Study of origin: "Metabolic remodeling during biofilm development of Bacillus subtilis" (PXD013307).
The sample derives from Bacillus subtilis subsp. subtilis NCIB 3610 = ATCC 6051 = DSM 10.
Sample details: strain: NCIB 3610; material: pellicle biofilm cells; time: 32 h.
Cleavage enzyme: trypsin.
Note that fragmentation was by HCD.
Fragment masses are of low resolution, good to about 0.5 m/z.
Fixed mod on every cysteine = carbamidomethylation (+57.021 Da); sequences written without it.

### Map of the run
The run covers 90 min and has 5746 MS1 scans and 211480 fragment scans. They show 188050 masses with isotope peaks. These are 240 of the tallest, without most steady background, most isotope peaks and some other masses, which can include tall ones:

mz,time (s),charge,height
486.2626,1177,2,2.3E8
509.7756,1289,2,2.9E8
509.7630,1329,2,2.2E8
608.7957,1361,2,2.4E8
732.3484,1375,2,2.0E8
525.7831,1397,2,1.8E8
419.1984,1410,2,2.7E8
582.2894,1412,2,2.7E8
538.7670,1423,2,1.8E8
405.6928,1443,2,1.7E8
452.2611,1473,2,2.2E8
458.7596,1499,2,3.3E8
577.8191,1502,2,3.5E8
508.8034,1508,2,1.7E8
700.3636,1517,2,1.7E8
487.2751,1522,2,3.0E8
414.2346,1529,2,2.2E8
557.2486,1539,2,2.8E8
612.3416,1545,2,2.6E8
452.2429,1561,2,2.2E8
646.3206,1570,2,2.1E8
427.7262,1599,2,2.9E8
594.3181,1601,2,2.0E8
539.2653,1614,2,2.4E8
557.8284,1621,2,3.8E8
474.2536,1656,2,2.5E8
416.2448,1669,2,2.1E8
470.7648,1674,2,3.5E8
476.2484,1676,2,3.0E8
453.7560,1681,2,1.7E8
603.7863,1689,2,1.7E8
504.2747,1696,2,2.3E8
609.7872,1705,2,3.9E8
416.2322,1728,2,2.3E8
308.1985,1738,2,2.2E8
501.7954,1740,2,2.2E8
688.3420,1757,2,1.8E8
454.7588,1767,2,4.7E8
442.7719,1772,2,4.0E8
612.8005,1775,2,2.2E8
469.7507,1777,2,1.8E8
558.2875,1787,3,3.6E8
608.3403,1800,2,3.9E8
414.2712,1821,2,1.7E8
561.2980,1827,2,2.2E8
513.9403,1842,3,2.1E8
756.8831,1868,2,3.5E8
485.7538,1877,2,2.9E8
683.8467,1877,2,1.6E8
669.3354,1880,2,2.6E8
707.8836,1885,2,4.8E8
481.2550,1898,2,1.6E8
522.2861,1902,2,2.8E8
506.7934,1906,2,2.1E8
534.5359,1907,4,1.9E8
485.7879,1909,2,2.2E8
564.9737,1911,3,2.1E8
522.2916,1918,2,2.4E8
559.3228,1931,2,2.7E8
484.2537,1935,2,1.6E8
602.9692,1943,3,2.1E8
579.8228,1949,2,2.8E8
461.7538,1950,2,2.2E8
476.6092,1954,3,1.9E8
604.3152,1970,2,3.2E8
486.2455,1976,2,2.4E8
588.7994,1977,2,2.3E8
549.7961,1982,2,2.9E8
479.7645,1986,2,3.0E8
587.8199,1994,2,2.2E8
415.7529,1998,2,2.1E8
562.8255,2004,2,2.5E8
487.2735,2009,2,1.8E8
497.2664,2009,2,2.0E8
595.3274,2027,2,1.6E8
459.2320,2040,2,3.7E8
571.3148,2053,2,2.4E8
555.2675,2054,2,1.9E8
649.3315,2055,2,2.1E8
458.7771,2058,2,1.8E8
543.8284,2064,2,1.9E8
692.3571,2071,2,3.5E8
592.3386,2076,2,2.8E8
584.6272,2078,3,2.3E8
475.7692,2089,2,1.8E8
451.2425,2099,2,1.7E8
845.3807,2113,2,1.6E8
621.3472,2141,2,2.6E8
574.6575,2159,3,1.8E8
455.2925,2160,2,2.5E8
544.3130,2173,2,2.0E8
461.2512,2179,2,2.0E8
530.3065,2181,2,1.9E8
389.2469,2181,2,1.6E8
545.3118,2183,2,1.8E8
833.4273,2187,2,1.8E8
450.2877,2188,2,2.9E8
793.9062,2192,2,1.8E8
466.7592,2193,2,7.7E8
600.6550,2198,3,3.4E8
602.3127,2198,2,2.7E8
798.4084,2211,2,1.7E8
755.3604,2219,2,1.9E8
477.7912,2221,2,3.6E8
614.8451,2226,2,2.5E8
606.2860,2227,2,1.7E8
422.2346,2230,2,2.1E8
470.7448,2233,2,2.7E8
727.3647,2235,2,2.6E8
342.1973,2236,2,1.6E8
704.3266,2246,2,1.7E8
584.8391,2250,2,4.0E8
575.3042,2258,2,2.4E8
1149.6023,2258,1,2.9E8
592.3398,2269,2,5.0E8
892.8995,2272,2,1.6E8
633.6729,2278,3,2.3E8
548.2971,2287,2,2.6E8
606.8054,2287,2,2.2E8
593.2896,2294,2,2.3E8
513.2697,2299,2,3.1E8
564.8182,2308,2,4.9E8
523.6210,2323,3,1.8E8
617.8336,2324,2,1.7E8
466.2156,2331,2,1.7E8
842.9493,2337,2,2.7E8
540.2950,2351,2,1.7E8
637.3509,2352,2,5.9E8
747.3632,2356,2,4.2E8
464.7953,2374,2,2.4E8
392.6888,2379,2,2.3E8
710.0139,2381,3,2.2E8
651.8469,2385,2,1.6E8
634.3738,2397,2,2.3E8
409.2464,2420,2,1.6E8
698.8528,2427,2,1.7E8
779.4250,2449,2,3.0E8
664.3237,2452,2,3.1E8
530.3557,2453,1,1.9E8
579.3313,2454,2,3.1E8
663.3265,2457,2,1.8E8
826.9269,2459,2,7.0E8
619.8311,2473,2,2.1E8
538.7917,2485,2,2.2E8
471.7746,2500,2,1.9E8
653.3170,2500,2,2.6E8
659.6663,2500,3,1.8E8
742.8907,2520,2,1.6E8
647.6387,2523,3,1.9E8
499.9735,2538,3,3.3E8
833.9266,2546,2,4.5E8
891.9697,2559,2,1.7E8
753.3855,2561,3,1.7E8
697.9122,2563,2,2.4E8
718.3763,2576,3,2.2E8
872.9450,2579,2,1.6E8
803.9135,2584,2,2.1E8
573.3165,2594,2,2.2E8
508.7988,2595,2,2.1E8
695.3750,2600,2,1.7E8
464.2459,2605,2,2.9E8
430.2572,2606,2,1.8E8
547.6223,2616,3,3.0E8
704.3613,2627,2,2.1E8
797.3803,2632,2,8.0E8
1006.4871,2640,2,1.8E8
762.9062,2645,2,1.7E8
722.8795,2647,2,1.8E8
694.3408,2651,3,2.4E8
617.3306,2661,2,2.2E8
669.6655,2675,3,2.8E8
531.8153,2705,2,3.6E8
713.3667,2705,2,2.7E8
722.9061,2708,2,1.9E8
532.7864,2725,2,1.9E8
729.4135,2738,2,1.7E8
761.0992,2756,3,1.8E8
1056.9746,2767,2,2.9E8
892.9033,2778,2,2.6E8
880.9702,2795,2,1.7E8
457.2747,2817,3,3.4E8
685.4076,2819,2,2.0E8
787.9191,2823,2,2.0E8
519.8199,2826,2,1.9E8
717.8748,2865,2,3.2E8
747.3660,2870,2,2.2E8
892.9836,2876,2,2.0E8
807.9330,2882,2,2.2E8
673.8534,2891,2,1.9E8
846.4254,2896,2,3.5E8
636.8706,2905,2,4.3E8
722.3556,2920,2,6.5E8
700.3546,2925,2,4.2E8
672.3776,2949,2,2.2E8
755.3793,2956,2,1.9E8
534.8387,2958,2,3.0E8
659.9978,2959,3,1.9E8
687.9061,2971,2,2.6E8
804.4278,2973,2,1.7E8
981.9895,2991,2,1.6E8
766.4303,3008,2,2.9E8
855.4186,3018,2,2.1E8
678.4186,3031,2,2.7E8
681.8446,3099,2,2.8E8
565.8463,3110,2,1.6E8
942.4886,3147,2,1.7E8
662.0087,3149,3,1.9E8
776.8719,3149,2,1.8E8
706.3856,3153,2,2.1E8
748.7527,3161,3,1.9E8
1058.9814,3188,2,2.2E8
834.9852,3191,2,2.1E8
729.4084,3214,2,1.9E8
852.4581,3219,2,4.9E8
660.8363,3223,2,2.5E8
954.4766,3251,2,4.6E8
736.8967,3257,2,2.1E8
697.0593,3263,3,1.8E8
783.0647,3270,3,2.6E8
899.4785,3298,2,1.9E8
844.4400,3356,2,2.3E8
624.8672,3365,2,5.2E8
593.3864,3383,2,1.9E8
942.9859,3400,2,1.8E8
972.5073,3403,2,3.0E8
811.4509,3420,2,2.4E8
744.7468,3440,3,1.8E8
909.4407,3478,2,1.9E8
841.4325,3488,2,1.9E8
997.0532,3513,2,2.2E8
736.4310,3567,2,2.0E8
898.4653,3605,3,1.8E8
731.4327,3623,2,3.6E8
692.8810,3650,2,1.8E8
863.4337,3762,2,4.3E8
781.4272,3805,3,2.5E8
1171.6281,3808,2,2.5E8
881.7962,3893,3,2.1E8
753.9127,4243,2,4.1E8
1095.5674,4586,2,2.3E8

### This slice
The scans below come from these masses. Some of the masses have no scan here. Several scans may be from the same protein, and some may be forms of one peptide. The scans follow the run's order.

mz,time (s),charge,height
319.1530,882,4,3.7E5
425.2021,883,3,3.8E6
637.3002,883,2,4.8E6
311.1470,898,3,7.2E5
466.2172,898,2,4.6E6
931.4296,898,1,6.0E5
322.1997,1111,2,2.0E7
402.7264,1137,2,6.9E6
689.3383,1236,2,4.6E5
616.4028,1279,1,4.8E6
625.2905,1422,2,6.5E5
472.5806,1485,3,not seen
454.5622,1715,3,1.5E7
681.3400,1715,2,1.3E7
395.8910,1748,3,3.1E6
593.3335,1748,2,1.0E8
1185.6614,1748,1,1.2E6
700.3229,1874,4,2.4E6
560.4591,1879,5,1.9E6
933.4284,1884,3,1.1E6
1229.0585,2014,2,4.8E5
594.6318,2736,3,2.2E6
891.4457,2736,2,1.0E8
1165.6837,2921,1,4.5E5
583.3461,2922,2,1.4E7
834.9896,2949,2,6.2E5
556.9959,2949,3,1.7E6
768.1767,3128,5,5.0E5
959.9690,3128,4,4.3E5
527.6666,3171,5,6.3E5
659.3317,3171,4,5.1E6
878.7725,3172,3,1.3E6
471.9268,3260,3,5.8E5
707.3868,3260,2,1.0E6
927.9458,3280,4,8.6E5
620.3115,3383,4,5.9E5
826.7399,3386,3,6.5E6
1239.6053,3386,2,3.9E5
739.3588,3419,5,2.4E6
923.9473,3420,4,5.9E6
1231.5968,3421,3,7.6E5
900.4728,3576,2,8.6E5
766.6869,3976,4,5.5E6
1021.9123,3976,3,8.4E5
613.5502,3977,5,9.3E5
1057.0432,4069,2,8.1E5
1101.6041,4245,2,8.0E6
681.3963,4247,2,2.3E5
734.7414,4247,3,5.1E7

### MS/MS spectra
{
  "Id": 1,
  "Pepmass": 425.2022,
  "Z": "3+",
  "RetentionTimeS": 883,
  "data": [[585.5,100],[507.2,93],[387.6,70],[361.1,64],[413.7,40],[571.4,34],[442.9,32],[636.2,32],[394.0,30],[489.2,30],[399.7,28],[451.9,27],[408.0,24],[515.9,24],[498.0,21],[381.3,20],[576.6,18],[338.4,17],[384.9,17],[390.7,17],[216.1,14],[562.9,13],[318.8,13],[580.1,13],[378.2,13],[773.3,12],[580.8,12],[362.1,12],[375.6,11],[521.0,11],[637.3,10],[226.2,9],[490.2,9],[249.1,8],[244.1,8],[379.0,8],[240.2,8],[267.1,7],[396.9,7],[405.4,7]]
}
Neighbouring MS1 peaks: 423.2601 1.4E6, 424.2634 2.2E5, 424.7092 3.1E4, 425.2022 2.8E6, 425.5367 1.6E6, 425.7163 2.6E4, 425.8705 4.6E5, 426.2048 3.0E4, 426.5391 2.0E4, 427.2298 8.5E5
What each peak is: 361.1 [y3] | 489.2 [y4] | 636.2 [y5] | 318.8 [y5++] | 773.3 [y6] | 451.9 [y7++] | 515.9 [y8++] | 580.1 [y9++] | 244.1 [b2] | 216.1 [a2] | 387.6 [y6++ or y9+++] | 362.1 [y3 13C] | 490.2 [y4 13C] | 637.3 [y5 13C]
Proposed sequence: NEQEHFKGER (confidence 0.99)
From: Aldo-keto reductase IolS (iolS, P46336)

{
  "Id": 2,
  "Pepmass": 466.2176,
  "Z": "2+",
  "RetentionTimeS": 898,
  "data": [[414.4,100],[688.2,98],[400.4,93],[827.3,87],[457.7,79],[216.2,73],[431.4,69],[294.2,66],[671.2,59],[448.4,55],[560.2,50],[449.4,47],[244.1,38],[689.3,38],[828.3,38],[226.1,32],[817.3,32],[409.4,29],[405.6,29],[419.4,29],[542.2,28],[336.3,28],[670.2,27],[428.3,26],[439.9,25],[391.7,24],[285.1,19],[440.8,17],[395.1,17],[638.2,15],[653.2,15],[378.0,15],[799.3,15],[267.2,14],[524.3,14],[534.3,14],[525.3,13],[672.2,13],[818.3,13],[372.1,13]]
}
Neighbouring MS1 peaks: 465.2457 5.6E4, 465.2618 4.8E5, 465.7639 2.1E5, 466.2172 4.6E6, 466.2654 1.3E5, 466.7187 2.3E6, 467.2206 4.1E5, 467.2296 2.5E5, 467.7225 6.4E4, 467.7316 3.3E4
Relative to scan 1, the neutral mass is about 342.16 Da lighter. Recurring here: scan 1's b2. Shifted by that mass, divided by the ion's charge: scan 1's y5 to 294.2 (y2 here), y9++ to 409.4 (y6++ here).
What each peak is: 294.2 [y2] | 560.2 [y4] | 688.2 [y5] | 817.3 [y6] | 409.4 [y6++] | 244.1 [b2] | 372.1 [b3] | 638.2 [b5] | 542.2 [y4-H2O] | 799.3 [y6-H2O] | 226.1 [b2-H2O] | 216.2 [a2] | 689.3 [y5 13C] | 818.3 [y6 13C]
Proposed sequence: NEQEHFK (confidence 0.99)
From: Aldo-keto reductase IolS (iolS, P46336)

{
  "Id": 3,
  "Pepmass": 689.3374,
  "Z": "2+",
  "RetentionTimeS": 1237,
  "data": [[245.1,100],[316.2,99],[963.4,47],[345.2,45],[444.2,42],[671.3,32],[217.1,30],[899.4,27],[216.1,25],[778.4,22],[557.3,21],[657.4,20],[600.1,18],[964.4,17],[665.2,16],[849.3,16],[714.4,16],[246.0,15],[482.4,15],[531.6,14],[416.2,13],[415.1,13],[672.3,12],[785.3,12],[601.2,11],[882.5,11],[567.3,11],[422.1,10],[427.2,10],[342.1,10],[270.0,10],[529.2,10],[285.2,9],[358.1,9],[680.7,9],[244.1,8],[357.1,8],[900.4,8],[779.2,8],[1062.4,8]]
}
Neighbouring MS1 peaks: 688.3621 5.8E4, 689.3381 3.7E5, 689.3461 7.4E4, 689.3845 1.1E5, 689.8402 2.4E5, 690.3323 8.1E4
What each peak is: 422.1 [y3] | 665.2 [y5] | 778.4 [y6] | 849.3 [y7] | 963.4 [y8] | 482.4 [y8++] | 1062.4 [y9] | 531.6 [y9++] | 567.3 [y10++] | 245.1 [b2] | 316.2 [b3] | 415.1 [b4] | 529.2 [b5] | 600.1 [b6] | 217.1 [a2] | 779.2 [y6 13C] | 964.4 [y8 13C]
Proposed sequence: DEAVNALNEM[Oxidation]KK (confidence 0.99)
From: Aldo-keto reductase IolS (iolS, P46336)

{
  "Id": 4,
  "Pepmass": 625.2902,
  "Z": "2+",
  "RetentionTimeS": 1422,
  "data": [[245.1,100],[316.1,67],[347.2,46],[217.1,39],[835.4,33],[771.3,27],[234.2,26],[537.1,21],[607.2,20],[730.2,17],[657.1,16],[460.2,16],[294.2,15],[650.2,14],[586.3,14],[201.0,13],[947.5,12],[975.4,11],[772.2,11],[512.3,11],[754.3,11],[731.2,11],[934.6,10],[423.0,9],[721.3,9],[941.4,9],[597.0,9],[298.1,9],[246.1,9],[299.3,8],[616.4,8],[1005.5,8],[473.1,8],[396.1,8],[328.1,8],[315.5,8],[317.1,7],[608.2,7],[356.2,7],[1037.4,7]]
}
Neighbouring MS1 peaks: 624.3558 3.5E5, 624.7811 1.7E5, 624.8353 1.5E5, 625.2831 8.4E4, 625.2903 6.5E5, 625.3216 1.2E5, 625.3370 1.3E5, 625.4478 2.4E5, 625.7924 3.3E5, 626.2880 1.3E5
Relative to scan 3, this peptide measures about 128.09 Da lighter. Recurring here: that scan's b2 and b3. Moved by the same mass: that scan's y3 to 294.2 (y2 here), y5 to 537.1 (y4 here), y6 to 650.2 (y5 here), y7 to 721.3 (y6 here), y8 to 835.4 (y7 here).
What each peak is: 294.2 [y2] | 423.0 [y3] | 537.1 [y4] | 650.2 [y5] | 721.3 [y6] | 835.4 [y7] | 934.6 [y8] | 1005.5 [y9] | 245.1 [b2] | 316.1 [b3] | 298.1 [b3-H2O] | 217.1 [a2] | 616.4 [precursor-H2O++]
Proposed sequence: DEAVNALNEM[Oxidation]K (confidence 0.99)
From: Aldo-keto reductase IolS (iolS, P46336)

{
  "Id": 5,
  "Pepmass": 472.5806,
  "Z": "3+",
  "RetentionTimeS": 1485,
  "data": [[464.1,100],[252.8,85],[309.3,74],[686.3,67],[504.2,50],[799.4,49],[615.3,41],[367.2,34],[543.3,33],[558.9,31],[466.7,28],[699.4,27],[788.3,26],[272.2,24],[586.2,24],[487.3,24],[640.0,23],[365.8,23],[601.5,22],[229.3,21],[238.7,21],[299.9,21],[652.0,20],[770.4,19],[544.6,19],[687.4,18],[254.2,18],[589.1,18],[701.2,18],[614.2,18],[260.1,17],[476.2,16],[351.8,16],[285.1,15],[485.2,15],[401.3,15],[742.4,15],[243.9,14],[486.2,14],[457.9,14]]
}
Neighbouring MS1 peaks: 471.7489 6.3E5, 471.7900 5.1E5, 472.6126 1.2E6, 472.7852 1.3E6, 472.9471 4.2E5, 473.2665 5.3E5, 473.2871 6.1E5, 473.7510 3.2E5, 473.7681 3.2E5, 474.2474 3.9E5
What each peak is: no ion series assigned
Proposed sequence: not identified

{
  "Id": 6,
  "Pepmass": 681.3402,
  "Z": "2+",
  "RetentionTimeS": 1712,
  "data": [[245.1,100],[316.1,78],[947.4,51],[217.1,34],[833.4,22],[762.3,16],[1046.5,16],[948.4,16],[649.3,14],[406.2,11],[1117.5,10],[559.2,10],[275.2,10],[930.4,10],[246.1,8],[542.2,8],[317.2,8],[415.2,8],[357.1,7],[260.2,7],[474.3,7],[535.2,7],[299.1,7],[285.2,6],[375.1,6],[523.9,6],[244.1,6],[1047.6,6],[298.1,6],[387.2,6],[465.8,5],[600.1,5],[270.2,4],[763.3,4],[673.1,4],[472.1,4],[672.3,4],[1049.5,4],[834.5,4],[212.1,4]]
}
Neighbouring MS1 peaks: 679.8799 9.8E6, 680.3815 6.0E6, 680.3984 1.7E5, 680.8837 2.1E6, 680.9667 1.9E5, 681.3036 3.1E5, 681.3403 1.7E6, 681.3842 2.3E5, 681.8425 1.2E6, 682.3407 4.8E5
Relative to scan 3, this peptide measures about 15.99 Da lighter. Recurring here: that scan's b2, b3, b4 and b6. Shifted by that mass: that scan's y3 to 406.2, y5 to 649.3, y6 to 762.3, y7 to 833.4, y8 to 947.4.
What each peak is: 275.2 [y2] | 406.2 [y3] | 535.2 [y4] | 649.3 [y5] | 762.3 [y6] | 833.4 [y7] | 947.4 [y8] | 474.3 [y8++] | 1046.5 [y9] | 523.9 [y9++] | 1117.5 [y10] | 559.2 [y10++] | 245.1 [b2] | 316.1 [b3] | 415.2 [b4] | 600.1 [b6] | 930.4 [y8-NH3] | 298.1 [b3-H2O] | 217.1 [a2] | 387.2 [a4] | 672.3 [precursor-H2O++] | 763.3 [y6 13C] | 834.5 [y7 13C] | 948.4 [y8 13C] | 1047.6 [y9 13C]
Proposed sequence: DEAVNALNEMKK (confidence 0.99)
From: Aldo-keto reductase IolS (iolS, P46336)

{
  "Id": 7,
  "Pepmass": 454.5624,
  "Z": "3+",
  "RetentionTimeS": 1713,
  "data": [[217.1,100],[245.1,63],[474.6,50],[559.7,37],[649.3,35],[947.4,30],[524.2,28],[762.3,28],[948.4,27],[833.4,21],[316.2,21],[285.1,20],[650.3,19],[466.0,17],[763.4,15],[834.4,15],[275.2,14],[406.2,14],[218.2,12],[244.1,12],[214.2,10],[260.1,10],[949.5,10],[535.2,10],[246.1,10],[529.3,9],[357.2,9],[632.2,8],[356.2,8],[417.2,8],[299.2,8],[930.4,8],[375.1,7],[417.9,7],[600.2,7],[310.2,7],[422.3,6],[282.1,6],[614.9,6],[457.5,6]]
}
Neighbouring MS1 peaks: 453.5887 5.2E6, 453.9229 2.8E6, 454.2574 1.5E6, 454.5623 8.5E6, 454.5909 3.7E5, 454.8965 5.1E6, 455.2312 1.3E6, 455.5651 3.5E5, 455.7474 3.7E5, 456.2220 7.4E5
Same neutral mass as scan 6, at another charge and at about the same time. Shared peaks include scan 6's y3, y4, y5, y6, y7, y8, y8++ and y9++.
What each peak is: 275.2 [y2] | 406.2 [y3] | 535.2 [y4] | 649.3 [y5] | 762.3 [y6] | 833.4 [y7] | 417.2 [y7++] | 947.4 [y8] | 474.6 [y8++] | 524.2 [y9++] | 559.7 [y10++] | 245.1 [b2] | 529.3 [b5] | 600.2 [b6] | 357.2 [b7++] | 632.2 [y5-NH3] | 930.4 [y8-NH3] | 614.9 [y11-H2O++] | 217.1 [a2] | 650.3 [y5 13C] | 763.4 [y6 13C] | 834.4 [y7 13C]
Proposed sequence: DEAVNALNEMKK (confidence 0.99)
From: Aldo-keto reductase IolS (iolS, P46336)

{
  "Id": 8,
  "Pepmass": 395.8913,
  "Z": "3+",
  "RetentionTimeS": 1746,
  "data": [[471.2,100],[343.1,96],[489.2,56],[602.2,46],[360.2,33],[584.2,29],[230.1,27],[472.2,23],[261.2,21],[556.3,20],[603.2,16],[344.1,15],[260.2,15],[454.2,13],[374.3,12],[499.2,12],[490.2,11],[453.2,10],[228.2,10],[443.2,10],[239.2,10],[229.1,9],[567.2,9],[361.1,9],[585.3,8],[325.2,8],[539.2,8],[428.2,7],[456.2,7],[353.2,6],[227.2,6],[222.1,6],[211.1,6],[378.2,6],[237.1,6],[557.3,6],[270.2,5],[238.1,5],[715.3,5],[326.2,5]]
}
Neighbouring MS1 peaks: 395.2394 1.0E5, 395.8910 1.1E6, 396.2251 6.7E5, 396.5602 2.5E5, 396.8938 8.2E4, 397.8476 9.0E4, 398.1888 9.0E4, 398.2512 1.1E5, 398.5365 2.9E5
What each peak is: 260.2 [y2] | 374.3 [y3] | 489.2 [y4] | 602.2 [y5] | 715.3 [y6] | 228.2 [b2] | 343.1 [b3] | 471.2 [b4] | 584.2 [b5] | 211.1 [b2-NH3] | 453.2 [b4-H2O] | 443.2 [a4] | 490.2 [y4 13C] | 585.3 [b5 13C] | 603.2 [y5 13C]
Proposed sequence: RADQLIDNIK (confidence 0.99)
From: Aldo-keto reductase IolS (iolS, P46336)

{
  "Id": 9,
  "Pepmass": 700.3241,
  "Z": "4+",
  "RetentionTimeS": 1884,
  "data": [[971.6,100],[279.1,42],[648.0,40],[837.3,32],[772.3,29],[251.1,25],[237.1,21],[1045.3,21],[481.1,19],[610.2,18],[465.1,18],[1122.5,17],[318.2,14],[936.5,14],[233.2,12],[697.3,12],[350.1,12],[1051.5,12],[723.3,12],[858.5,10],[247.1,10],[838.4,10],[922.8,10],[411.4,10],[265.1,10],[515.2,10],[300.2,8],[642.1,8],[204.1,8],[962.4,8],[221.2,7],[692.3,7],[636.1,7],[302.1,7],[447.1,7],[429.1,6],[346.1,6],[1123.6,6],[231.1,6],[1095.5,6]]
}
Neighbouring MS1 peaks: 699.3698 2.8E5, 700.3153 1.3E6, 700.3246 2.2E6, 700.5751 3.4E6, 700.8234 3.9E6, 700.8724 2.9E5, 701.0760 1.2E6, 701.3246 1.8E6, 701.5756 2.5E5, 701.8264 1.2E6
What each peak is: 636.1 [y5] | 772.3 [y12++] | 515.2 [y12+++] | 922.8 [y15++] | 648.0 [y16+++] | 1095.5 [y18++] | 265.1 [b2] | 610.2 [b5] | 247.1 [b2-H2O] | 237.1 [a2] | 481.1 [a4]
Proposed sequence: YTEDTTFPEGDLRNEQEHFKGER (confidence 0.90)
From: Aldo-keto reductase IolS (iolS, P46336)

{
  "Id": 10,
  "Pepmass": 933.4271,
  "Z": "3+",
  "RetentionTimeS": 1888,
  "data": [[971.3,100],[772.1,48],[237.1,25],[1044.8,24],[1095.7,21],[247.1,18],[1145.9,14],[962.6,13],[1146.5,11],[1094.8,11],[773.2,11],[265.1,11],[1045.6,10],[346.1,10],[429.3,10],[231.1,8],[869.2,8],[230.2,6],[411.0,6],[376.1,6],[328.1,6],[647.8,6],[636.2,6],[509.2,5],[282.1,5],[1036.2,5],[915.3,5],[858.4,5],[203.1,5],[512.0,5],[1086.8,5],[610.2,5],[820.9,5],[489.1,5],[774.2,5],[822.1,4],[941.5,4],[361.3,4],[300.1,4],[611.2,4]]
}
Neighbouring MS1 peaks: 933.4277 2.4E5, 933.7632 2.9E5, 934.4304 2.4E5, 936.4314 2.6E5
The same neutral mass as scan 9, at another charge and at about the same time. The peaks in common include scan 9's b2, b5, y5, y12++ and y16+++.
What each peak is: 489.1 [y4] | 636.2 [y5] | 772.1 [y12++] | 971.3 [y16++] | 647.8 [y16+++] | 1044.8 [y17++] | 1094.8 [y18++] | 1145.9 [y19++] | 265.1 [b2] | 509.2 [b4] | 610.2 [b5] | 858.4 [b7] | 247.1 [b2-H2O] | 376.1 [b3-H2O] | 1146.5 [b19-H2O++] | 237.1 [a2]
Proposed sequence: YTEDTTFPEGDLRNEQEHFKGER (confidence 0.99)
From: Aldo-keto reductase IolS (iolS, P46336)

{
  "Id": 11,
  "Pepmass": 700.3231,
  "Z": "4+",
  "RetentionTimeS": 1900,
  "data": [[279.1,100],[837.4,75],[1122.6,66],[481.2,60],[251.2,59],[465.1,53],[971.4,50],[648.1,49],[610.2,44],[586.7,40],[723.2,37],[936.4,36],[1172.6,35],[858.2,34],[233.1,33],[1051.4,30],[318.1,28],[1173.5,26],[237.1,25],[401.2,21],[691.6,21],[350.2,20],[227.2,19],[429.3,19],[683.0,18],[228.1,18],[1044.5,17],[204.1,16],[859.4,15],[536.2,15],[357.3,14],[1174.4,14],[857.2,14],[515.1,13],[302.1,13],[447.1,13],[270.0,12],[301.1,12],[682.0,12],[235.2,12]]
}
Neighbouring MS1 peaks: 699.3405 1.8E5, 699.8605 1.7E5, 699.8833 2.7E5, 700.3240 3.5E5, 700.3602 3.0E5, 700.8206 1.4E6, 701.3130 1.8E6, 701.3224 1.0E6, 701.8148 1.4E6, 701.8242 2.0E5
The same neutral mass as scan 10, in a different charge state and at about the same time. Shared peaks include that scan's b5, y16++ and y17++.
What each peak is: 515.1 [y12+++] | 971.4 [y16++] | 1044.5 [y17++] | 610.2 [b5] | 237.1 [a2] | 858.2 [y14++ or b7]
Proposed sequence: YTEDTTFPEGDLRNEQEHFKGER (confidence 0.60)
From: Aldo-keto reductase IolS (iolS, P46336), if the peptide is right

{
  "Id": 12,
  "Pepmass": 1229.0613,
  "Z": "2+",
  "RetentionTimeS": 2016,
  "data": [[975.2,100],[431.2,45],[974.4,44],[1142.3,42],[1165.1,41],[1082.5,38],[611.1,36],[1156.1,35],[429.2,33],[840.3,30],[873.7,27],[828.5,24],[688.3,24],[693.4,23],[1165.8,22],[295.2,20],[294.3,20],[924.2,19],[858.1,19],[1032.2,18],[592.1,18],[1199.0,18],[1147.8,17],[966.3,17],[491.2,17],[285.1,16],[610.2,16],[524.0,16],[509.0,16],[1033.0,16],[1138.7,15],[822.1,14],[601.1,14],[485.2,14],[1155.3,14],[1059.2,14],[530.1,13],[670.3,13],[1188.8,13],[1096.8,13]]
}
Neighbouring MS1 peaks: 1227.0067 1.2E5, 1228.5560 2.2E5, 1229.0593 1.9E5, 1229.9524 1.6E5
What each peak is: 294.3 [y2] | 431.2 [y3] | 688.3 [y5] | 873.7 [y14++] | 924.2 [y15++] | 974.4 [y16++] | 1032.2 [y17++] | 509.0 [b4] | 610.2 [b5] | 858.1 [b7] | 670.3 [y5-H2O] | 491.2 [b4-H2O] | 592.1 [b5-H2O] | 693.4 [b6-H2O] | 840.3 [b7-H2O]
Proposed sequence: YTEDTTFPEGDLRNEQEHFK selected as M+1 (confidence 0.95)
From: Aldo-keto reductase IolS (iolS, P46336)

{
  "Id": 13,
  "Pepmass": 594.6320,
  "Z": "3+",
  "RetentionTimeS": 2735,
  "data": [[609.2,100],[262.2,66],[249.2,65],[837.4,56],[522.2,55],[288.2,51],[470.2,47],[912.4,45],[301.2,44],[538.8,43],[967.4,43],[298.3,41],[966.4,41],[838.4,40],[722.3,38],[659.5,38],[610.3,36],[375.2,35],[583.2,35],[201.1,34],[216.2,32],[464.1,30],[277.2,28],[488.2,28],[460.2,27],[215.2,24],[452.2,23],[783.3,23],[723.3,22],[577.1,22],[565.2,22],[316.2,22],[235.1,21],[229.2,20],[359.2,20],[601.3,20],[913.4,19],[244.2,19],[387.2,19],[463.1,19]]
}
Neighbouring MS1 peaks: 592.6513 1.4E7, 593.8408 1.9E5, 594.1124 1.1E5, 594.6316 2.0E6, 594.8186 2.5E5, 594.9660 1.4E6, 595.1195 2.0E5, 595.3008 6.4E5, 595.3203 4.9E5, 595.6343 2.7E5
What each peak is: 262.2 [y2] | 375.2 [y3] | 522.2 [y4] | 609.2 [y5] | 722.3 [y6] | 837.4 [y7] | 966.4 [y8] | 288.2 [b3] | 387.2 [b4] | 488.2 [b5] | 601.3 [b6] | 464.1 [b9-H2O++] | 359.2 [a4] | 460.2 [a5] | 610.3 [y5 13C] | 723.3 [y6 13C]
Proposed sequence: TADVTLSQEDISFIDK (confidence 0.99)
From: Aldo-keto reductase IolS (iolS, P46336)

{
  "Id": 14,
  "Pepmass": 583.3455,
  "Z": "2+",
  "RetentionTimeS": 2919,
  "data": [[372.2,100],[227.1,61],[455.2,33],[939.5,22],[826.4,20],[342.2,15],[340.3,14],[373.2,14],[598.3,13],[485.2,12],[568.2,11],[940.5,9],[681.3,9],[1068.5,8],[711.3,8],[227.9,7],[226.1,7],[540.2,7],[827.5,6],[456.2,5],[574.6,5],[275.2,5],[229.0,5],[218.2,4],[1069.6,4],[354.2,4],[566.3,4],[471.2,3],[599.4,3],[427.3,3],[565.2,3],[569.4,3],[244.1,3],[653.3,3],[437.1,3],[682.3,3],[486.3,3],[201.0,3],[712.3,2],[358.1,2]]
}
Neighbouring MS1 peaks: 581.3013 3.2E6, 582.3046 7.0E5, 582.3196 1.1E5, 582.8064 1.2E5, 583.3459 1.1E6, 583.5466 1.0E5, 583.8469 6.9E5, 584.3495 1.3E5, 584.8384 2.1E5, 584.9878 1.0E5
What each peak is: 218.2 [y2] | 275.2 [y3] | 372.2 [y4] | 485.2 [y5] | 598.3 [y6] | 711.3 [y7] | 826.4 [y8] | 939.5 [y9] | 1068.5 [y10] | 227.1 [b2] | 340.3 [b3] | 455.2 [b4] | 568.2 [b5] | 681.3 [b6] | 201.0 [y2-NH3] | 354.2 [y4-H2O] | 437.1 [b4-H2O] | 427.3 [a4] | 540.2 [a5] | 653.3 [a6] | 373.2 [y4 13C] | 456.2 [b4 13C] | 486.3 [y5 13C] | 569.4 [b5 13C] | 599.4 [y6 13C] | 682.3 [b6 13C] | 712.3 [y7 13C] | 827.5 [y8 13C] | 940.5 [y9 13C] | 1069.6 [y10 13C]
Proposed sequence: PEIDILIPGAK (confidence 0.99)
From: Aldo-keto reductase IolS (iolS, P46336)

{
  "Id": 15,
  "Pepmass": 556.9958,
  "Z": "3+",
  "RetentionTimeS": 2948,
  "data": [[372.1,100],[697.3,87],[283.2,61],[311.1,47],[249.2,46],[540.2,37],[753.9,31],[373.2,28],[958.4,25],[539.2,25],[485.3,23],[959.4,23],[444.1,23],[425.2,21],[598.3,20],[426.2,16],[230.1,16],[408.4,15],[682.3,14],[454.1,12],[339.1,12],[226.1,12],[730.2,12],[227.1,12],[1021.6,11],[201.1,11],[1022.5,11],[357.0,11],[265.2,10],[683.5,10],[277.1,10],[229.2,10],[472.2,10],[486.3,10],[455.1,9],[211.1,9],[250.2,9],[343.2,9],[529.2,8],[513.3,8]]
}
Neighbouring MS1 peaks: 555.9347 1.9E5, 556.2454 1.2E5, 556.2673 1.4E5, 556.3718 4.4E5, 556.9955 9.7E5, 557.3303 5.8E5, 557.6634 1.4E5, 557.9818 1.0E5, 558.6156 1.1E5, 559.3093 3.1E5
Relative to scan 14, this peptide measures about 503.29 Da heavier. The peaks in common include scan 14's y4, y5 and y6. Shifted by that mass: that scan's b2 to 730.2 (b6 here), b4 to 958.4 (b8 here).
What each peak is: 372.1 [y4] | 485.3 [y5] | 598.3 [y6] | 697.3 [y13++] | 753.9 [y14++] | 277.1 [b2] | 730.2 [b6] | 958.4 [b8] | 201.1 [y2-NH3] | 249.2 [a2] | 373.2 [y4 13C] | 486.3 [y5 13C]
Proposed sequence: YLARPEIDILIPGAK (confidence 0.99)
From: Aldo-keto reductase IolS (iolS, P46336)

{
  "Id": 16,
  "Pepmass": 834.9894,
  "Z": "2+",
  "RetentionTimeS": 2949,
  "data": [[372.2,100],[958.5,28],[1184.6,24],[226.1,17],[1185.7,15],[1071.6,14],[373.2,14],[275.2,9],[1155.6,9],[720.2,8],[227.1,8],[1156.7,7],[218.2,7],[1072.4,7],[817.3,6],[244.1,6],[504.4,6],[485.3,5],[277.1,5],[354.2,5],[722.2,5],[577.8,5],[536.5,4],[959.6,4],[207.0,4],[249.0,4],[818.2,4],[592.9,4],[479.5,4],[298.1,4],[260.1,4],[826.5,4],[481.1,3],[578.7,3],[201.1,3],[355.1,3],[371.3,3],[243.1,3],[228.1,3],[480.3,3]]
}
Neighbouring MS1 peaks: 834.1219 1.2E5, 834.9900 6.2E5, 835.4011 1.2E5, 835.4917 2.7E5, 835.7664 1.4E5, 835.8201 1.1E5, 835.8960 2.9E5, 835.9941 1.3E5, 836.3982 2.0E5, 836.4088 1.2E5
Same neutral mass as scan 15, at another charge and at about the same time. Recurring here: that scan's b2, b8, y4 and y5.
What each peak is: 218.2 [y2] | 275.2 [y3] | 372.2 [y4] | 485.3 [y5] | 277.1 [b2] | 504.4 [b4] | 958.5 [b8] | 1071.6 [b9] | 1184.6 [b10] | 592.9 [b10++] | 201.1 [y2-NH3] | 354.2 [y4-H2O] | 260.1 [b2-NH3] | 373.2 [y4 13C] | 959.6 [b8 13C] | 1072.4 [b9 13C] | 1185.7 [b10 13C]
Proposed sequence: YLARPEIDILIPGAK (confidence 0.99)
From: Aldo-keto reductase IolS (iolS, P46336)

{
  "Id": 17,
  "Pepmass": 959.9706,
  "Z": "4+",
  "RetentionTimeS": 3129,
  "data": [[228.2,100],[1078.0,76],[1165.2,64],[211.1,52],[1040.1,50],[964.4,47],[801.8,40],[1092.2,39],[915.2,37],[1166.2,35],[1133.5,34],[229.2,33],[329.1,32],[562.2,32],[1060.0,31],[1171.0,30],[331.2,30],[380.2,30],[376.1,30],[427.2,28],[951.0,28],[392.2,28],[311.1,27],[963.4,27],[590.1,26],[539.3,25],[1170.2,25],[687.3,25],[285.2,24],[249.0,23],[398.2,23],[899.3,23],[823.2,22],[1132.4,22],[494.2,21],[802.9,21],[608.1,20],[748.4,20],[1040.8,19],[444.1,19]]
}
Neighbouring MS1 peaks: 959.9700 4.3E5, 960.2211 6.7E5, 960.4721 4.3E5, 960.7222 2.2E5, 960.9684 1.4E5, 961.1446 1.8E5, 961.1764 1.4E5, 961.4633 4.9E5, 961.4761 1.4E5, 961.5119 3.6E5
What each peak is: 963.4 [y8] | 1133.5 [y10] | 801.8 [y14++] | 1165.2 [y20++] | 1040.1 [y26+++] | 228.2 [b2] | 329.1 [b3] | 444.1 [b4] | 311.1 [b3-H2O] | 427.2 [b4-NH3] | 590.1 [b5-NH3]
Proposed sequence: LNTDYIDLFYIHFPDEHTPKDEAVNALNEM[Oxidation]KK (confidence 0.90)
From: Aldo-keto reductase IolS (iolS, P46336)

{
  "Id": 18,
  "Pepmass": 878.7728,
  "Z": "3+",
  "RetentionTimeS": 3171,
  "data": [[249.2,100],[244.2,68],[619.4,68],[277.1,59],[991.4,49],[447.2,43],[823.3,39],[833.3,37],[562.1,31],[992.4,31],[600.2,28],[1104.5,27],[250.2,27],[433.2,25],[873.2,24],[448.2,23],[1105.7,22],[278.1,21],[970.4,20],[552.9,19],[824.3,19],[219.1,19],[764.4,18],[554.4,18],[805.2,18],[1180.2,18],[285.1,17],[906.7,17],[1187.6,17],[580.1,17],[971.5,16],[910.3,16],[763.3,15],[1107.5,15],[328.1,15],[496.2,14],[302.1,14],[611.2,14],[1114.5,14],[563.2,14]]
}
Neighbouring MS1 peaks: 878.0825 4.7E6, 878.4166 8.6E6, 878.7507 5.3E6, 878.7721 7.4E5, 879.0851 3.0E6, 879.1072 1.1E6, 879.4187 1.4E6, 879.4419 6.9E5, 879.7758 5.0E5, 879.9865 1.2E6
What each peak is: 244.2 [y2] | 611.2 [y5] | 823.3 [y7] | 970.4 [y8] | 1107.5 [y9] | 554.4 [y9++] | 600.2 [b5] | 763.3 [b6] | 991.4 [b8] | 496.2 [b8++] | 1104.5 [b9] | 552.9 [b9++] | 764.4 [b12++] | 833.3 [b13++] | 906.7 [b14++] | 328.1 [y3-NH3] | 805.2 [y7-H2O] | 824.3 [y7 13C] | 992.4 [b8 13C] | 1105.7 [b9 13C]
Proposed sequence: RLNTDYIDLFYIHFPDEHTPK (confidence 0.90)
From: Aldo-keto reductase IolS (iolS, P46336)

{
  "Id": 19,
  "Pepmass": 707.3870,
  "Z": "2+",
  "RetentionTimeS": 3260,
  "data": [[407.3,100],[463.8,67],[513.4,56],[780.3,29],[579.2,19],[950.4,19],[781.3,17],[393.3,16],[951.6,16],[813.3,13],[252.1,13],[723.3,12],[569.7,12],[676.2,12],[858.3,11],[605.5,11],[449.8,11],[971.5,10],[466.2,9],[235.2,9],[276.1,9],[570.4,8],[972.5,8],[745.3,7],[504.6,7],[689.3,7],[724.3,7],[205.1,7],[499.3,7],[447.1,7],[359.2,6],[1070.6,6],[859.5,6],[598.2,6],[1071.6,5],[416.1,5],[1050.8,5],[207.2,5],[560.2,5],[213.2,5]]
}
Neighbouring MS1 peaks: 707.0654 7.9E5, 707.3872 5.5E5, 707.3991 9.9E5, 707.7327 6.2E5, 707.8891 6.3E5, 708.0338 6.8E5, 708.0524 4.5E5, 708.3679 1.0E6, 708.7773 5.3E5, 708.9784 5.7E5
What each peak is: 205.1 [y1] | 276.1 [y2] | 252.1 [b2] | 466.2 [b4] | 579.2 [b5] | 676.2 [b6] | 813.3 [b7] | 407.3 [b7++] | 463.8 [b8++] | 513.4 [b9++] | 569.7 [b10++] | 605.5 [b11++]
Proposed sequence: HNVDIPHIVLAW (confidence 0.99)
From: Aldo-keto reductase IolS (iolS, P46336)

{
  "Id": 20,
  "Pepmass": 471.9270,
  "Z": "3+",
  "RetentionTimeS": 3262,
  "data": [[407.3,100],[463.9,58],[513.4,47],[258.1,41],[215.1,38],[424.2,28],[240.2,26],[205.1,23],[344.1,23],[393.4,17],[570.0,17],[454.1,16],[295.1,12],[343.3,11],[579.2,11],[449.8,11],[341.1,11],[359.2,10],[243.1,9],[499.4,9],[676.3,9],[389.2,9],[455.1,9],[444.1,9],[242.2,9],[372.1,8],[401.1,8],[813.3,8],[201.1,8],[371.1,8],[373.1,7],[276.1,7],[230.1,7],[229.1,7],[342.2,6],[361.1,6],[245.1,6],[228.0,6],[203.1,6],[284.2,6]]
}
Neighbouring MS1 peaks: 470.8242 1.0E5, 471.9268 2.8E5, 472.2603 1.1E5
The same neutral mass as scan 19, in a different charge state and at about the same time. Recurring here: scan 19's b6, b7, b7++, b8++, b9++, b10++, y1 and y2.
What each peak is: 205.1 [y1] | 276.1 [y2] | 389.2 [y3] | 579.2 [b5] | 676.3 [b6] | 813.3 [b7] | 407.3 [b7++] | 463.9 [b8++] | 513.4 [b9++] | 570.0 [b10++] | 258.1 [y2-H2O] | 371.1 [y3-H2O]
Proposed sequence: HNVDIPHIVLAW (confidence 0.99)
From: Aldo-keto reductase IolS (iolS, P46336)

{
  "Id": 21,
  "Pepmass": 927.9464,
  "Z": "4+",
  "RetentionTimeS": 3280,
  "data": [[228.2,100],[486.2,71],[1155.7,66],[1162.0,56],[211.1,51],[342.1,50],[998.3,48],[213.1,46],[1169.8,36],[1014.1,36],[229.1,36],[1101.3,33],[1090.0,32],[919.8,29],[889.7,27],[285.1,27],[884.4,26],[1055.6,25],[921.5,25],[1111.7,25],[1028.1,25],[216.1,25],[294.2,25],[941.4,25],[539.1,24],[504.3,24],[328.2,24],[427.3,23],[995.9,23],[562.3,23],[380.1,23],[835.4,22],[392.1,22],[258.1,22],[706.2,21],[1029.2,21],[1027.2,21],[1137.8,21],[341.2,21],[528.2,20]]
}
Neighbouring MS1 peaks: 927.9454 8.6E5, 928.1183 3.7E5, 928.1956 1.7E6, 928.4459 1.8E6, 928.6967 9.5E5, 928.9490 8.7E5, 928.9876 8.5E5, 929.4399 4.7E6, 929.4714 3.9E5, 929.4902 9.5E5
What each peak is: 294.2 [y2] | 921.5 [y16++] | 1101.3 [y19++] | 1169.8 [y20++] | 228.2 [b2] | 211.1 [b2-NH3] | 427.3 [b4-NH3] | 835.4 [y7 or b7]
Proposed sequence: LNTDYIDLFYIHFPDEHTPKDEAVNALNEM[Oxidation]K (confidence 0.60)
From: Aldo-keto reductase IolS (iolS, P46336), if the peptide is right

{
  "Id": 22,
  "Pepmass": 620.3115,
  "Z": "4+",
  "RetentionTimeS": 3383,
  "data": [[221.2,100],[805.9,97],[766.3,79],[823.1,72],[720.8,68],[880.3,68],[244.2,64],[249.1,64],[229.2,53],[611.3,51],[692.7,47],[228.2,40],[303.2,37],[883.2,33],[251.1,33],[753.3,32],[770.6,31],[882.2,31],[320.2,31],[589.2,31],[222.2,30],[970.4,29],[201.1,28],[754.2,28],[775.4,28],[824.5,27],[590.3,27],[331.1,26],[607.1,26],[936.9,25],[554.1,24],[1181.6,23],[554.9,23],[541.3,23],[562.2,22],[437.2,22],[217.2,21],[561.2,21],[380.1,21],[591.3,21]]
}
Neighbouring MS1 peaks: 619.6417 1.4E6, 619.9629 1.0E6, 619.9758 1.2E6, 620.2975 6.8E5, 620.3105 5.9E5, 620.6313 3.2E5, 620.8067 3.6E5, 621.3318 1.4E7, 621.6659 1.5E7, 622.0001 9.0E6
Against scan 18, the neutral mass is about 156.08 Da lighter. Recurring here: that scan's y2, y5 and y8. Moved by the same mass: scan 18's b6 to 607.1 (b5 here).
What each peak is: 244.2 [y2] | 611.3 [y5] | 970.4 [y8] | 692.7 [y11++] | 766.3 [y12++] | 880.3 [y14++] | 936.9 [y15++] | 228.2 [b2] | 607.1 [b5] | 589.2 [b5-H2O]
Proposed sequence: LNTDYIDLFYIHFPDEHTPK (confidence 0.90)
From: Aldo-keto reductase IolS (iolS, P46336)

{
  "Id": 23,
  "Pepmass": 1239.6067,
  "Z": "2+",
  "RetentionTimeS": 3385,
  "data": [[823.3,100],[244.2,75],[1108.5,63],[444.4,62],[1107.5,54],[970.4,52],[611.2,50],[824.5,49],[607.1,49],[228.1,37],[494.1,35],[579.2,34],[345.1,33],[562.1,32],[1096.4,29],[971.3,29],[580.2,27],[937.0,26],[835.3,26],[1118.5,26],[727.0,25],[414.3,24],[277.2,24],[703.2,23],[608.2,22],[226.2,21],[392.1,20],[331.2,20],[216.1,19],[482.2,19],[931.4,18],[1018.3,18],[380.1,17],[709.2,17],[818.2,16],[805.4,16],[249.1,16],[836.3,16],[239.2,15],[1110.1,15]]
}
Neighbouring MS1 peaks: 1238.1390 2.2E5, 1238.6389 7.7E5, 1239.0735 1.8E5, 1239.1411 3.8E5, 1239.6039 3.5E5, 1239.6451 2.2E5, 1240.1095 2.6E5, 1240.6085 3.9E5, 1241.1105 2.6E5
Same neutral mass as scan 22, in a different charge state and at about the same time. The peaks in common include scan 22's b2, b5, y2, y5 and y8.
What each peak is: 244.2 [y2] | 345.1 [y3] | 482.2 [y4] | 611.2 [y5] | 823.3 [y7] | 970.4 [y8] | 1107.5 [y9] | 228.1 [b2] | 607.1 [b5] | 835.3 [b7] | 226.2 [y2-H2O] | 709.2 [y6-NH3] | 805.4 [y7-H2O] | 703.2 [b6-NH3] | 818.2 [b7-NH3] | 931.4 [b8-NH3] | 579.2 [a5] | 608.2 [b5 13C] | 836.3 [b7 13C] | 971.3 [y8 13C]
Proposed sequence: LNTDYIDLFYIHFPDEHTPK (confidence 0.99)
From: Aldo-keto reductase IolS (iolS, P46336)

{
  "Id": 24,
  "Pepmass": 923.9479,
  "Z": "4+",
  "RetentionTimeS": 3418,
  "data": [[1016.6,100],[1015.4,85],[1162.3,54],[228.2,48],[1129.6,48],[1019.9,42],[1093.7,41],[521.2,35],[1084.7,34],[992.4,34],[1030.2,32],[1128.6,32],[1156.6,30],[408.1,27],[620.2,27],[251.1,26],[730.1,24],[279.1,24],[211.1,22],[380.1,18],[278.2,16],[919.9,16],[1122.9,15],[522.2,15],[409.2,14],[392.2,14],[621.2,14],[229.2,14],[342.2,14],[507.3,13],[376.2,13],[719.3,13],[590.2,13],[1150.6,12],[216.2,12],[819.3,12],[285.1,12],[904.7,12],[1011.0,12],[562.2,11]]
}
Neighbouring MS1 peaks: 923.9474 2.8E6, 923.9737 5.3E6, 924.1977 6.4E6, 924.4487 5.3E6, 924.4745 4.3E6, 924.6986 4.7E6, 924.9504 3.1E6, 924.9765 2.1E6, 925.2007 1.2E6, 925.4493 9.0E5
Compared with scan 17, the neutral mass is about 144.09 Da lighter. Shared peaks include that scan's b2. Shifted by that mass, divided by the ion's charge: that scan's y8 to 819.3 (y7 here), y14++ to 730.1 (y13++ here).
What each peak is: 278.2 [y2] | 521.2 [y4] | 819.3 [y7] | 730.1 [y13++] | 1019.9 [y18++] | 228.2 [b2] | 211.1 [b2-NH3] | 590.2 [b5-NH3] | 522.2 [y4 13C]
Proposed sequence: LNTDYIDLFYIHFPDEHTPKDEAVNALNEMK (confidence 0.60)
From: Aldo-keto reductase IolS (iolS, P46336), if the peptide is right

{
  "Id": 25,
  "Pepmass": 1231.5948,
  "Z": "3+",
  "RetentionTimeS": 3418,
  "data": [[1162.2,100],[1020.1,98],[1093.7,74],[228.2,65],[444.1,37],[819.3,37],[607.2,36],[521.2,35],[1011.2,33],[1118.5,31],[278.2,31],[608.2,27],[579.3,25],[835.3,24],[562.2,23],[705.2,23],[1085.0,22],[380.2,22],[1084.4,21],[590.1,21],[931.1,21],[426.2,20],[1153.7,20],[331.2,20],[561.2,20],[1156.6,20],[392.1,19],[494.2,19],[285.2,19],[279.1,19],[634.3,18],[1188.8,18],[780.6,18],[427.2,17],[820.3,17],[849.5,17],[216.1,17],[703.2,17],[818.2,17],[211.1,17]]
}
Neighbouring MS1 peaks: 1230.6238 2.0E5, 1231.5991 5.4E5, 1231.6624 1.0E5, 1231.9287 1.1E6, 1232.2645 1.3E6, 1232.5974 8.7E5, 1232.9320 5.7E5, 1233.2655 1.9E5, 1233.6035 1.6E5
Against scan 23, the neutral mass is about 1214.56 Da heavier. Shared peaks include scan 23's b2, b5 and b7.
What each peak is: 278.2 [y2] | 521.2 [y4] | 634.3 [y5] | 705.2 [y6] | 819.3 [y7] | 1118.5 [y10] | 780.6 [y14++] | 228.2 [b2] | 444.1 [b4] | 607.2 [b5] | 835.3 [b7] | 211.1 [b2-NH3] | 426.2 [b4-H2O] | 590.1 [b5-NH3] | 703.2 [b6-NH3] | 579.3 [a5] | 820.3 [y7 13C]
Proposed sequence: LNTDYIDLFYIHFPDEHTPKDEAVNALNEMK (confidence 0.90)
From: Aldo-keto reductase IolS (iolS, P46336)

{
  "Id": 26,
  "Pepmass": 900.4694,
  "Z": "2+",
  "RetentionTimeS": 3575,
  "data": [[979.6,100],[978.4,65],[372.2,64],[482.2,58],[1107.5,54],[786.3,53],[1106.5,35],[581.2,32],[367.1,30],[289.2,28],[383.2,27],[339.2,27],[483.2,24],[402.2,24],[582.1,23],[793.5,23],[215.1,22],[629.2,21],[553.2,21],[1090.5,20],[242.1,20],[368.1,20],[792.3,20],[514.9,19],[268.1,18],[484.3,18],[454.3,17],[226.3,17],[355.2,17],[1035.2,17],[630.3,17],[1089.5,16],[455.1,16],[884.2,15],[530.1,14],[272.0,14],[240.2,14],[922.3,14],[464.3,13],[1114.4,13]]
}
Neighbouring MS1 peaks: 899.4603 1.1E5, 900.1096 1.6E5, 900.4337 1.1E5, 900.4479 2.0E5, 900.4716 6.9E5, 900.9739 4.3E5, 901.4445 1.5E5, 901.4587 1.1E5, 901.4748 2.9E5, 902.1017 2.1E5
What each peak is: 289.2 [y2] | 402.2 [y3] | 629.2 [y5] | 792.3 [y6] | 978.4 [y8] | 1106.5 [y9] | 268.1 [b3] | 367.1 [b4] | 482.2 [b5] | 581.2 [b6] | 272.0 [y2-NH3] | 1089.5 [y9-NH3] | 464.3 [b5-H2O] | 240.2 [a3] | 339.2 [a4] | 454.3 [a5] | 553.2 [a6] | 483.2 [b5 13C]
Proposed sequence: D[Dehydrated]GLVDVLQGEYNLLNR (confidence 0.80)
From: Aldo-keto reductase IolS (iolS, P46336), if the peptide is right

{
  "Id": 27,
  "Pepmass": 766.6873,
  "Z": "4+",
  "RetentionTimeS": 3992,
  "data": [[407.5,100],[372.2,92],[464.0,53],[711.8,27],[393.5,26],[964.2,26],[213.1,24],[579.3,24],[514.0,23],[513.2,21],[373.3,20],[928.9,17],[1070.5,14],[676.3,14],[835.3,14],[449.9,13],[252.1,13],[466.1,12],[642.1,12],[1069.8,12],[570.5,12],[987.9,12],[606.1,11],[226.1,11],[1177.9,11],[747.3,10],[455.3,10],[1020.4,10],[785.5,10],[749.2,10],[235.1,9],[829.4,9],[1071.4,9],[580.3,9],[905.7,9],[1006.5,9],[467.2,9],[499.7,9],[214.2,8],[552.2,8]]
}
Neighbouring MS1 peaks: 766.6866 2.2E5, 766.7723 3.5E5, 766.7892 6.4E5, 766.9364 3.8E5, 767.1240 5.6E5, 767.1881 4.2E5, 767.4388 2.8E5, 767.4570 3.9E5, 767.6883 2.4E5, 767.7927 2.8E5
Against scan 19, the neutral mass is about 1649.96 Da heavier. Shared peaks include that scan's b2, b5, b6, b7++, b8++ and b9++.
What each peak is: 372.2 [y4] | 835.3 [y15++] | 1020.4 [y18++] | 1069.8 [y19++] | 829.4 [y22+++] | 252.1 [b2] | 579.3 [b5] | 676.3 [b6] | 407.5 [b7++] | 464.0 [b8++] | 513.2 [b9++] | 235.1 [b2-NH3] | 785.5 [b20+++ or a7] | 373.3 [y4 13C] | 580.3 [b5 13C]
Proposed sequence: HNVDIPHIVLAWYLARPEIDILIPGAK (confidence 0.90)
From: Aldo-keto reductase IolS (iolS, P46336)

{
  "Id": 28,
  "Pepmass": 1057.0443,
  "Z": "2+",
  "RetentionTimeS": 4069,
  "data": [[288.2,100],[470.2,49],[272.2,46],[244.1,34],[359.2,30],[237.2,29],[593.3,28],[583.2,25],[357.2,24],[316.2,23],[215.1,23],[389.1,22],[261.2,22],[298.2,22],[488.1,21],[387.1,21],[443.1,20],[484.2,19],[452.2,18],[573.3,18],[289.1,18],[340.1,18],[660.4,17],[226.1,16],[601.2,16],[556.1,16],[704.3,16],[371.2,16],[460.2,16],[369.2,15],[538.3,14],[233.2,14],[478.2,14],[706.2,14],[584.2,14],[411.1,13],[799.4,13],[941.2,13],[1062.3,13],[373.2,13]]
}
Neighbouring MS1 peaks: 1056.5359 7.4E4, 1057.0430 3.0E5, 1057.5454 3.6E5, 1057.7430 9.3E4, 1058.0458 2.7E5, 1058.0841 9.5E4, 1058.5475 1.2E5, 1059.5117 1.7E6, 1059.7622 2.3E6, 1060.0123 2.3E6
Against scan 13, the neutral mass is about 331.20 Da heavier. Recurring here: scan 13's b3, b4, b5 and b6. Moved by the same mass: that scan's y2 to 593.3 (y5 here), y3 to 706.2 (y6 here).
What each peak is: 237.2 [y2] | 478.2 [y4] | 593.3 [y5] | 706.2 [y6] | 288.2 [b3] | 387.1 [b4] | 488.1 [b5] | 601.2 [b6] | 369.2 [b4-H2O] | 470.2 [b5-H2O] | 583.2 [b6-H2O] | 799.4 [b8-NH3] | 359.2 [a4] | 573.3 [a6] | 660.4 [a7] | 460.2 [a5 or y4-H2O]
Proposed sequence: TADVTLSQEDISFIDKLFA (confidence 0.90)
From: Aldo-keto reductase IolS (iolS, P46336)

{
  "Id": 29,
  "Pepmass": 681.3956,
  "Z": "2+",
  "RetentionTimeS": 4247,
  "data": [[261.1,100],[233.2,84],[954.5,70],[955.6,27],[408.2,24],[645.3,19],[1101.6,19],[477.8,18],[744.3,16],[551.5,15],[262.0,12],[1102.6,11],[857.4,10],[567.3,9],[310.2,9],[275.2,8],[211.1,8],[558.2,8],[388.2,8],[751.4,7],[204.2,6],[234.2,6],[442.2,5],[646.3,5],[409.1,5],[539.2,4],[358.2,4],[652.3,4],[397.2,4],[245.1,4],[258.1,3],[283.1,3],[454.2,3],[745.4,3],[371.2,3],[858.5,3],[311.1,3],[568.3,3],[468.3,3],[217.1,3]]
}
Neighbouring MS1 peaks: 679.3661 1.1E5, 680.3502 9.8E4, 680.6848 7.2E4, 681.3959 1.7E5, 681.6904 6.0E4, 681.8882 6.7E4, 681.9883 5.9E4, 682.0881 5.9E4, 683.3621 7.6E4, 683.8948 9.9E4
What each peak is: 204.2 [y2] | 275.2 [y3] | 388.2 [y4] | 558.2 [y6] | 645.3 [y7] | 744.3 [y8] | 857.4 [y9] | 954.5 [y10] | 477.8 [y10++] | 1101.6 [y11] | 551.5 [y11++] | 261.1 [b2] | 408.2 [b3] | 258.1 [y3-NH3] | 371.2 [y4-NH3] | 233.2 [a2] | 409.1 [b3 13C] | 646.3 [y7 13C] | 745.4 [y8 13C] | 858.5 [y9 13C] | 955.6 [y10 13C] | 1102.6 [y11 13C]
Proposed sequence: PYFPLVSGLLAGK (confidence 0.99)
From: Aldo-keto reductase IolS (iolS, P46336)

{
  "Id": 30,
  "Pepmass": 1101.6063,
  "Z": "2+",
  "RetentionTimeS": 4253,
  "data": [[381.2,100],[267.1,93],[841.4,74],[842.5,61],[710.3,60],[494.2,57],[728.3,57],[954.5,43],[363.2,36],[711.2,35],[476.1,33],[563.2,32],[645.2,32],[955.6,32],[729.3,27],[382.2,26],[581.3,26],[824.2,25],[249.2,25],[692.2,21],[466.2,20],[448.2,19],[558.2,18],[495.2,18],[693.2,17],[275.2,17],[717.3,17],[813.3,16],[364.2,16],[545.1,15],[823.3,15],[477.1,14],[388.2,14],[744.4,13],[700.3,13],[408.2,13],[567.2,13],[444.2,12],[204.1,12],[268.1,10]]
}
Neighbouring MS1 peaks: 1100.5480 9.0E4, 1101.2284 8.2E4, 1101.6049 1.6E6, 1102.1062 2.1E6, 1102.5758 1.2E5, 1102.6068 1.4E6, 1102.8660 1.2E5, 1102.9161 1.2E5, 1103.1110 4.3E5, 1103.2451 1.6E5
Against scan 29, the neutral mass is about 840.42 Da heavier. The two peak together, so the shorter may have broken off the longer in the ion source. Recurring here: that scan's y2, y3, y4, y6, y7, y8 and y10.
What each peak is: 204.1 [y2] | 275.2 [y3] | 388.2 [y4] | 558.2 [y6] | 645.2 [y7] | 744.4 [y8] | 954.5 [y10] | 267.1 [b2] | 381.2 [b3] | 494.2 [b4] | 581.3 [b5] | 728.3 [b6] | 841.4 [b7] | 249.2 [b2-H2O] | 363.2 [b3-H2O] | 476.1 [b4-H2O] | 563.2 [b5-H2O] | 710.3 [b6-H2O] | 466.2 [a4] | 700.3 [a6] | 813.3 [a7] | 382.2 [b3 13C] | 495.2 [b4 13C] | 711.2 [b6-H2O 13C] | 729.3 [b6 13C] | 955.6 [y10 13C]
Proposed sequence: EHNISFIPYFPLVSGLLAGK (confidence 0.99)
From: Aldo-keto reductase IolS (iolS, P46336)

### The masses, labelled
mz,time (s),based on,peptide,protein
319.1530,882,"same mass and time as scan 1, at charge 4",NEQEHFKGER,iolS
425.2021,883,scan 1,NEQEHFKGER,iolS
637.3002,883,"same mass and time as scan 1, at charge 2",NEQEHFKGER,iolS
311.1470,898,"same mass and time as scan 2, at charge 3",NEQEHFK,iolS
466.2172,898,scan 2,NEQEHFK,iolS
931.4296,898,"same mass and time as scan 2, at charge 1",NEQEHFK,iolS
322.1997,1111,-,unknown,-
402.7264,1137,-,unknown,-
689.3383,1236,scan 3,DEAVNALNEM[Oxidation]KK,iolS
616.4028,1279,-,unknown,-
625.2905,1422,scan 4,DEAVNALNEM[Oxidation]K,iolS
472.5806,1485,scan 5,unknown,-
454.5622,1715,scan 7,DEAVNALNEMKK,iolS
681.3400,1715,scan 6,DEAVNALNEMKK,iolS
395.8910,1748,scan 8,RADQLIDNIK,iolS
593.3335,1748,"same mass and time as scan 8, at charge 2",RADQLIDNIK,iolS
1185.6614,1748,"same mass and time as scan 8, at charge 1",RADQLIDNIK,iolS
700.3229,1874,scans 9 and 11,YTEDTTFPEGDLRNEQEHFKGER,iolS
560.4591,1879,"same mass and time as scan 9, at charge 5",YTEDTTFPEGDLRNEQEHFKGER,iolS
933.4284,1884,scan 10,YTEDTTFPEGDLRNEQEHFKGER,iolS
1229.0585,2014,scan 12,YTEDTTFPEGDLRNEQEHFK selected as M+1,iolS
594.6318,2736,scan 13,TADVTLSQEDISFIDK,iolS
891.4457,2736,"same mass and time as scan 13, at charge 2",TADVTLSQEDISFIDK,iolS
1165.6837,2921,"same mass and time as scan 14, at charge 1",PEIDILIPGAK,iolS
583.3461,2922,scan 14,PEIDILIPGAK,iolS
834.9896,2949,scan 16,YLARPEIDILIPGAK,iolS
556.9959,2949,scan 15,YLARPEIDILIPGAK,iolS
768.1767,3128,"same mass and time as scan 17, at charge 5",LNTDYIDLFYIHFPDEHTPKDEAVNALNEM[Oxidation]KK,iolS
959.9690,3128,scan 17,LNTDYIDLFYIHFPDEHTPKDEAVNALNEM[Oxidation]KK,iolS
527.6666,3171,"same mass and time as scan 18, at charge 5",RLNTDYIDLFYIHFPDEHTPK,iolS
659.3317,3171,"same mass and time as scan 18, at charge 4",RLNTDYIDLFYIHFPDEHTPK,iolS
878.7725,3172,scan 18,RLNTDYIDLFYIHFPDEHTPK,iolS
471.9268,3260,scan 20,HNVDIPHIVLAW,iolS
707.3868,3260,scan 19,HNVDIPHIVLAW,iolS
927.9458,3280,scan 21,LNTDYIDLFYIHFPDEHTPKDEAVNALNEM[Oxidation]K (uncertain),"iolS, if the peptide is right"
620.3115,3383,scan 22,LNTDYIDLFYIHFPDEHTPK,iolS
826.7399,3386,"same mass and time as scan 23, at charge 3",LNTDYIDLFYIHFPDEHTPK,iolS
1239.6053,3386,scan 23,LNTDYIDLFYIHFPDEHTPK,iolS
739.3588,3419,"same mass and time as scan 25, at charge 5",LNTDYIDLFYIHFPDEHTPKDEAVNALNEMK,iolS
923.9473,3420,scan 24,LNTDYIDLFYIHFPDEHTPKDEAVNALNEMK (uncertain),"iolS, if the peptide is right"
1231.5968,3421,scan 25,LNTDYIDLFYIHFPDEHTPKDEAVNALNEMK,iolS
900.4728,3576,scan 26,D[Dehydrated]GLVDVLQGEYNLLNR (uncertain),"iolS, if the peptide is right"
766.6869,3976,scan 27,HNVDIPHIVLAWYLARPEIDILIPGAK,iolS
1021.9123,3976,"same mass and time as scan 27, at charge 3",HNVDIPHIVLAWYLARPEIDILIPGAK,iolS
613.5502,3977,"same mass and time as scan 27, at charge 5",HNVDIPHIVLAWYLARPEIDILIPGAK,iolS
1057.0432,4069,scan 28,TADVTLSQEDISFIDKLFA,iolS
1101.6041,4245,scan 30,EHNISFIPYFPLVSGLLAGK,iolS
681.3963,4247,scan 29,PYFPLVSGLLAGK,iolS
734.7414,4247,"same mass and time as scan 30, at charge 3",EHNISFIPYFPLVSGLLAGK,iolS

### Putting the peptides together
- Scans 1, 2, 3, 4, 6, 7, 8, 9, 10, 12, 13, 14, 15, 16, 17, 18, 19, 20, 22, 23, 25, 27, 28, 29 and 30: 19 peptides of Aldo-keto reductase IolS (iolS, P46336). These scans cover residues 113-145, 195-237 and 255-310 of its 310 residues. Scans 11, 21, 24 and 26 may belong here too.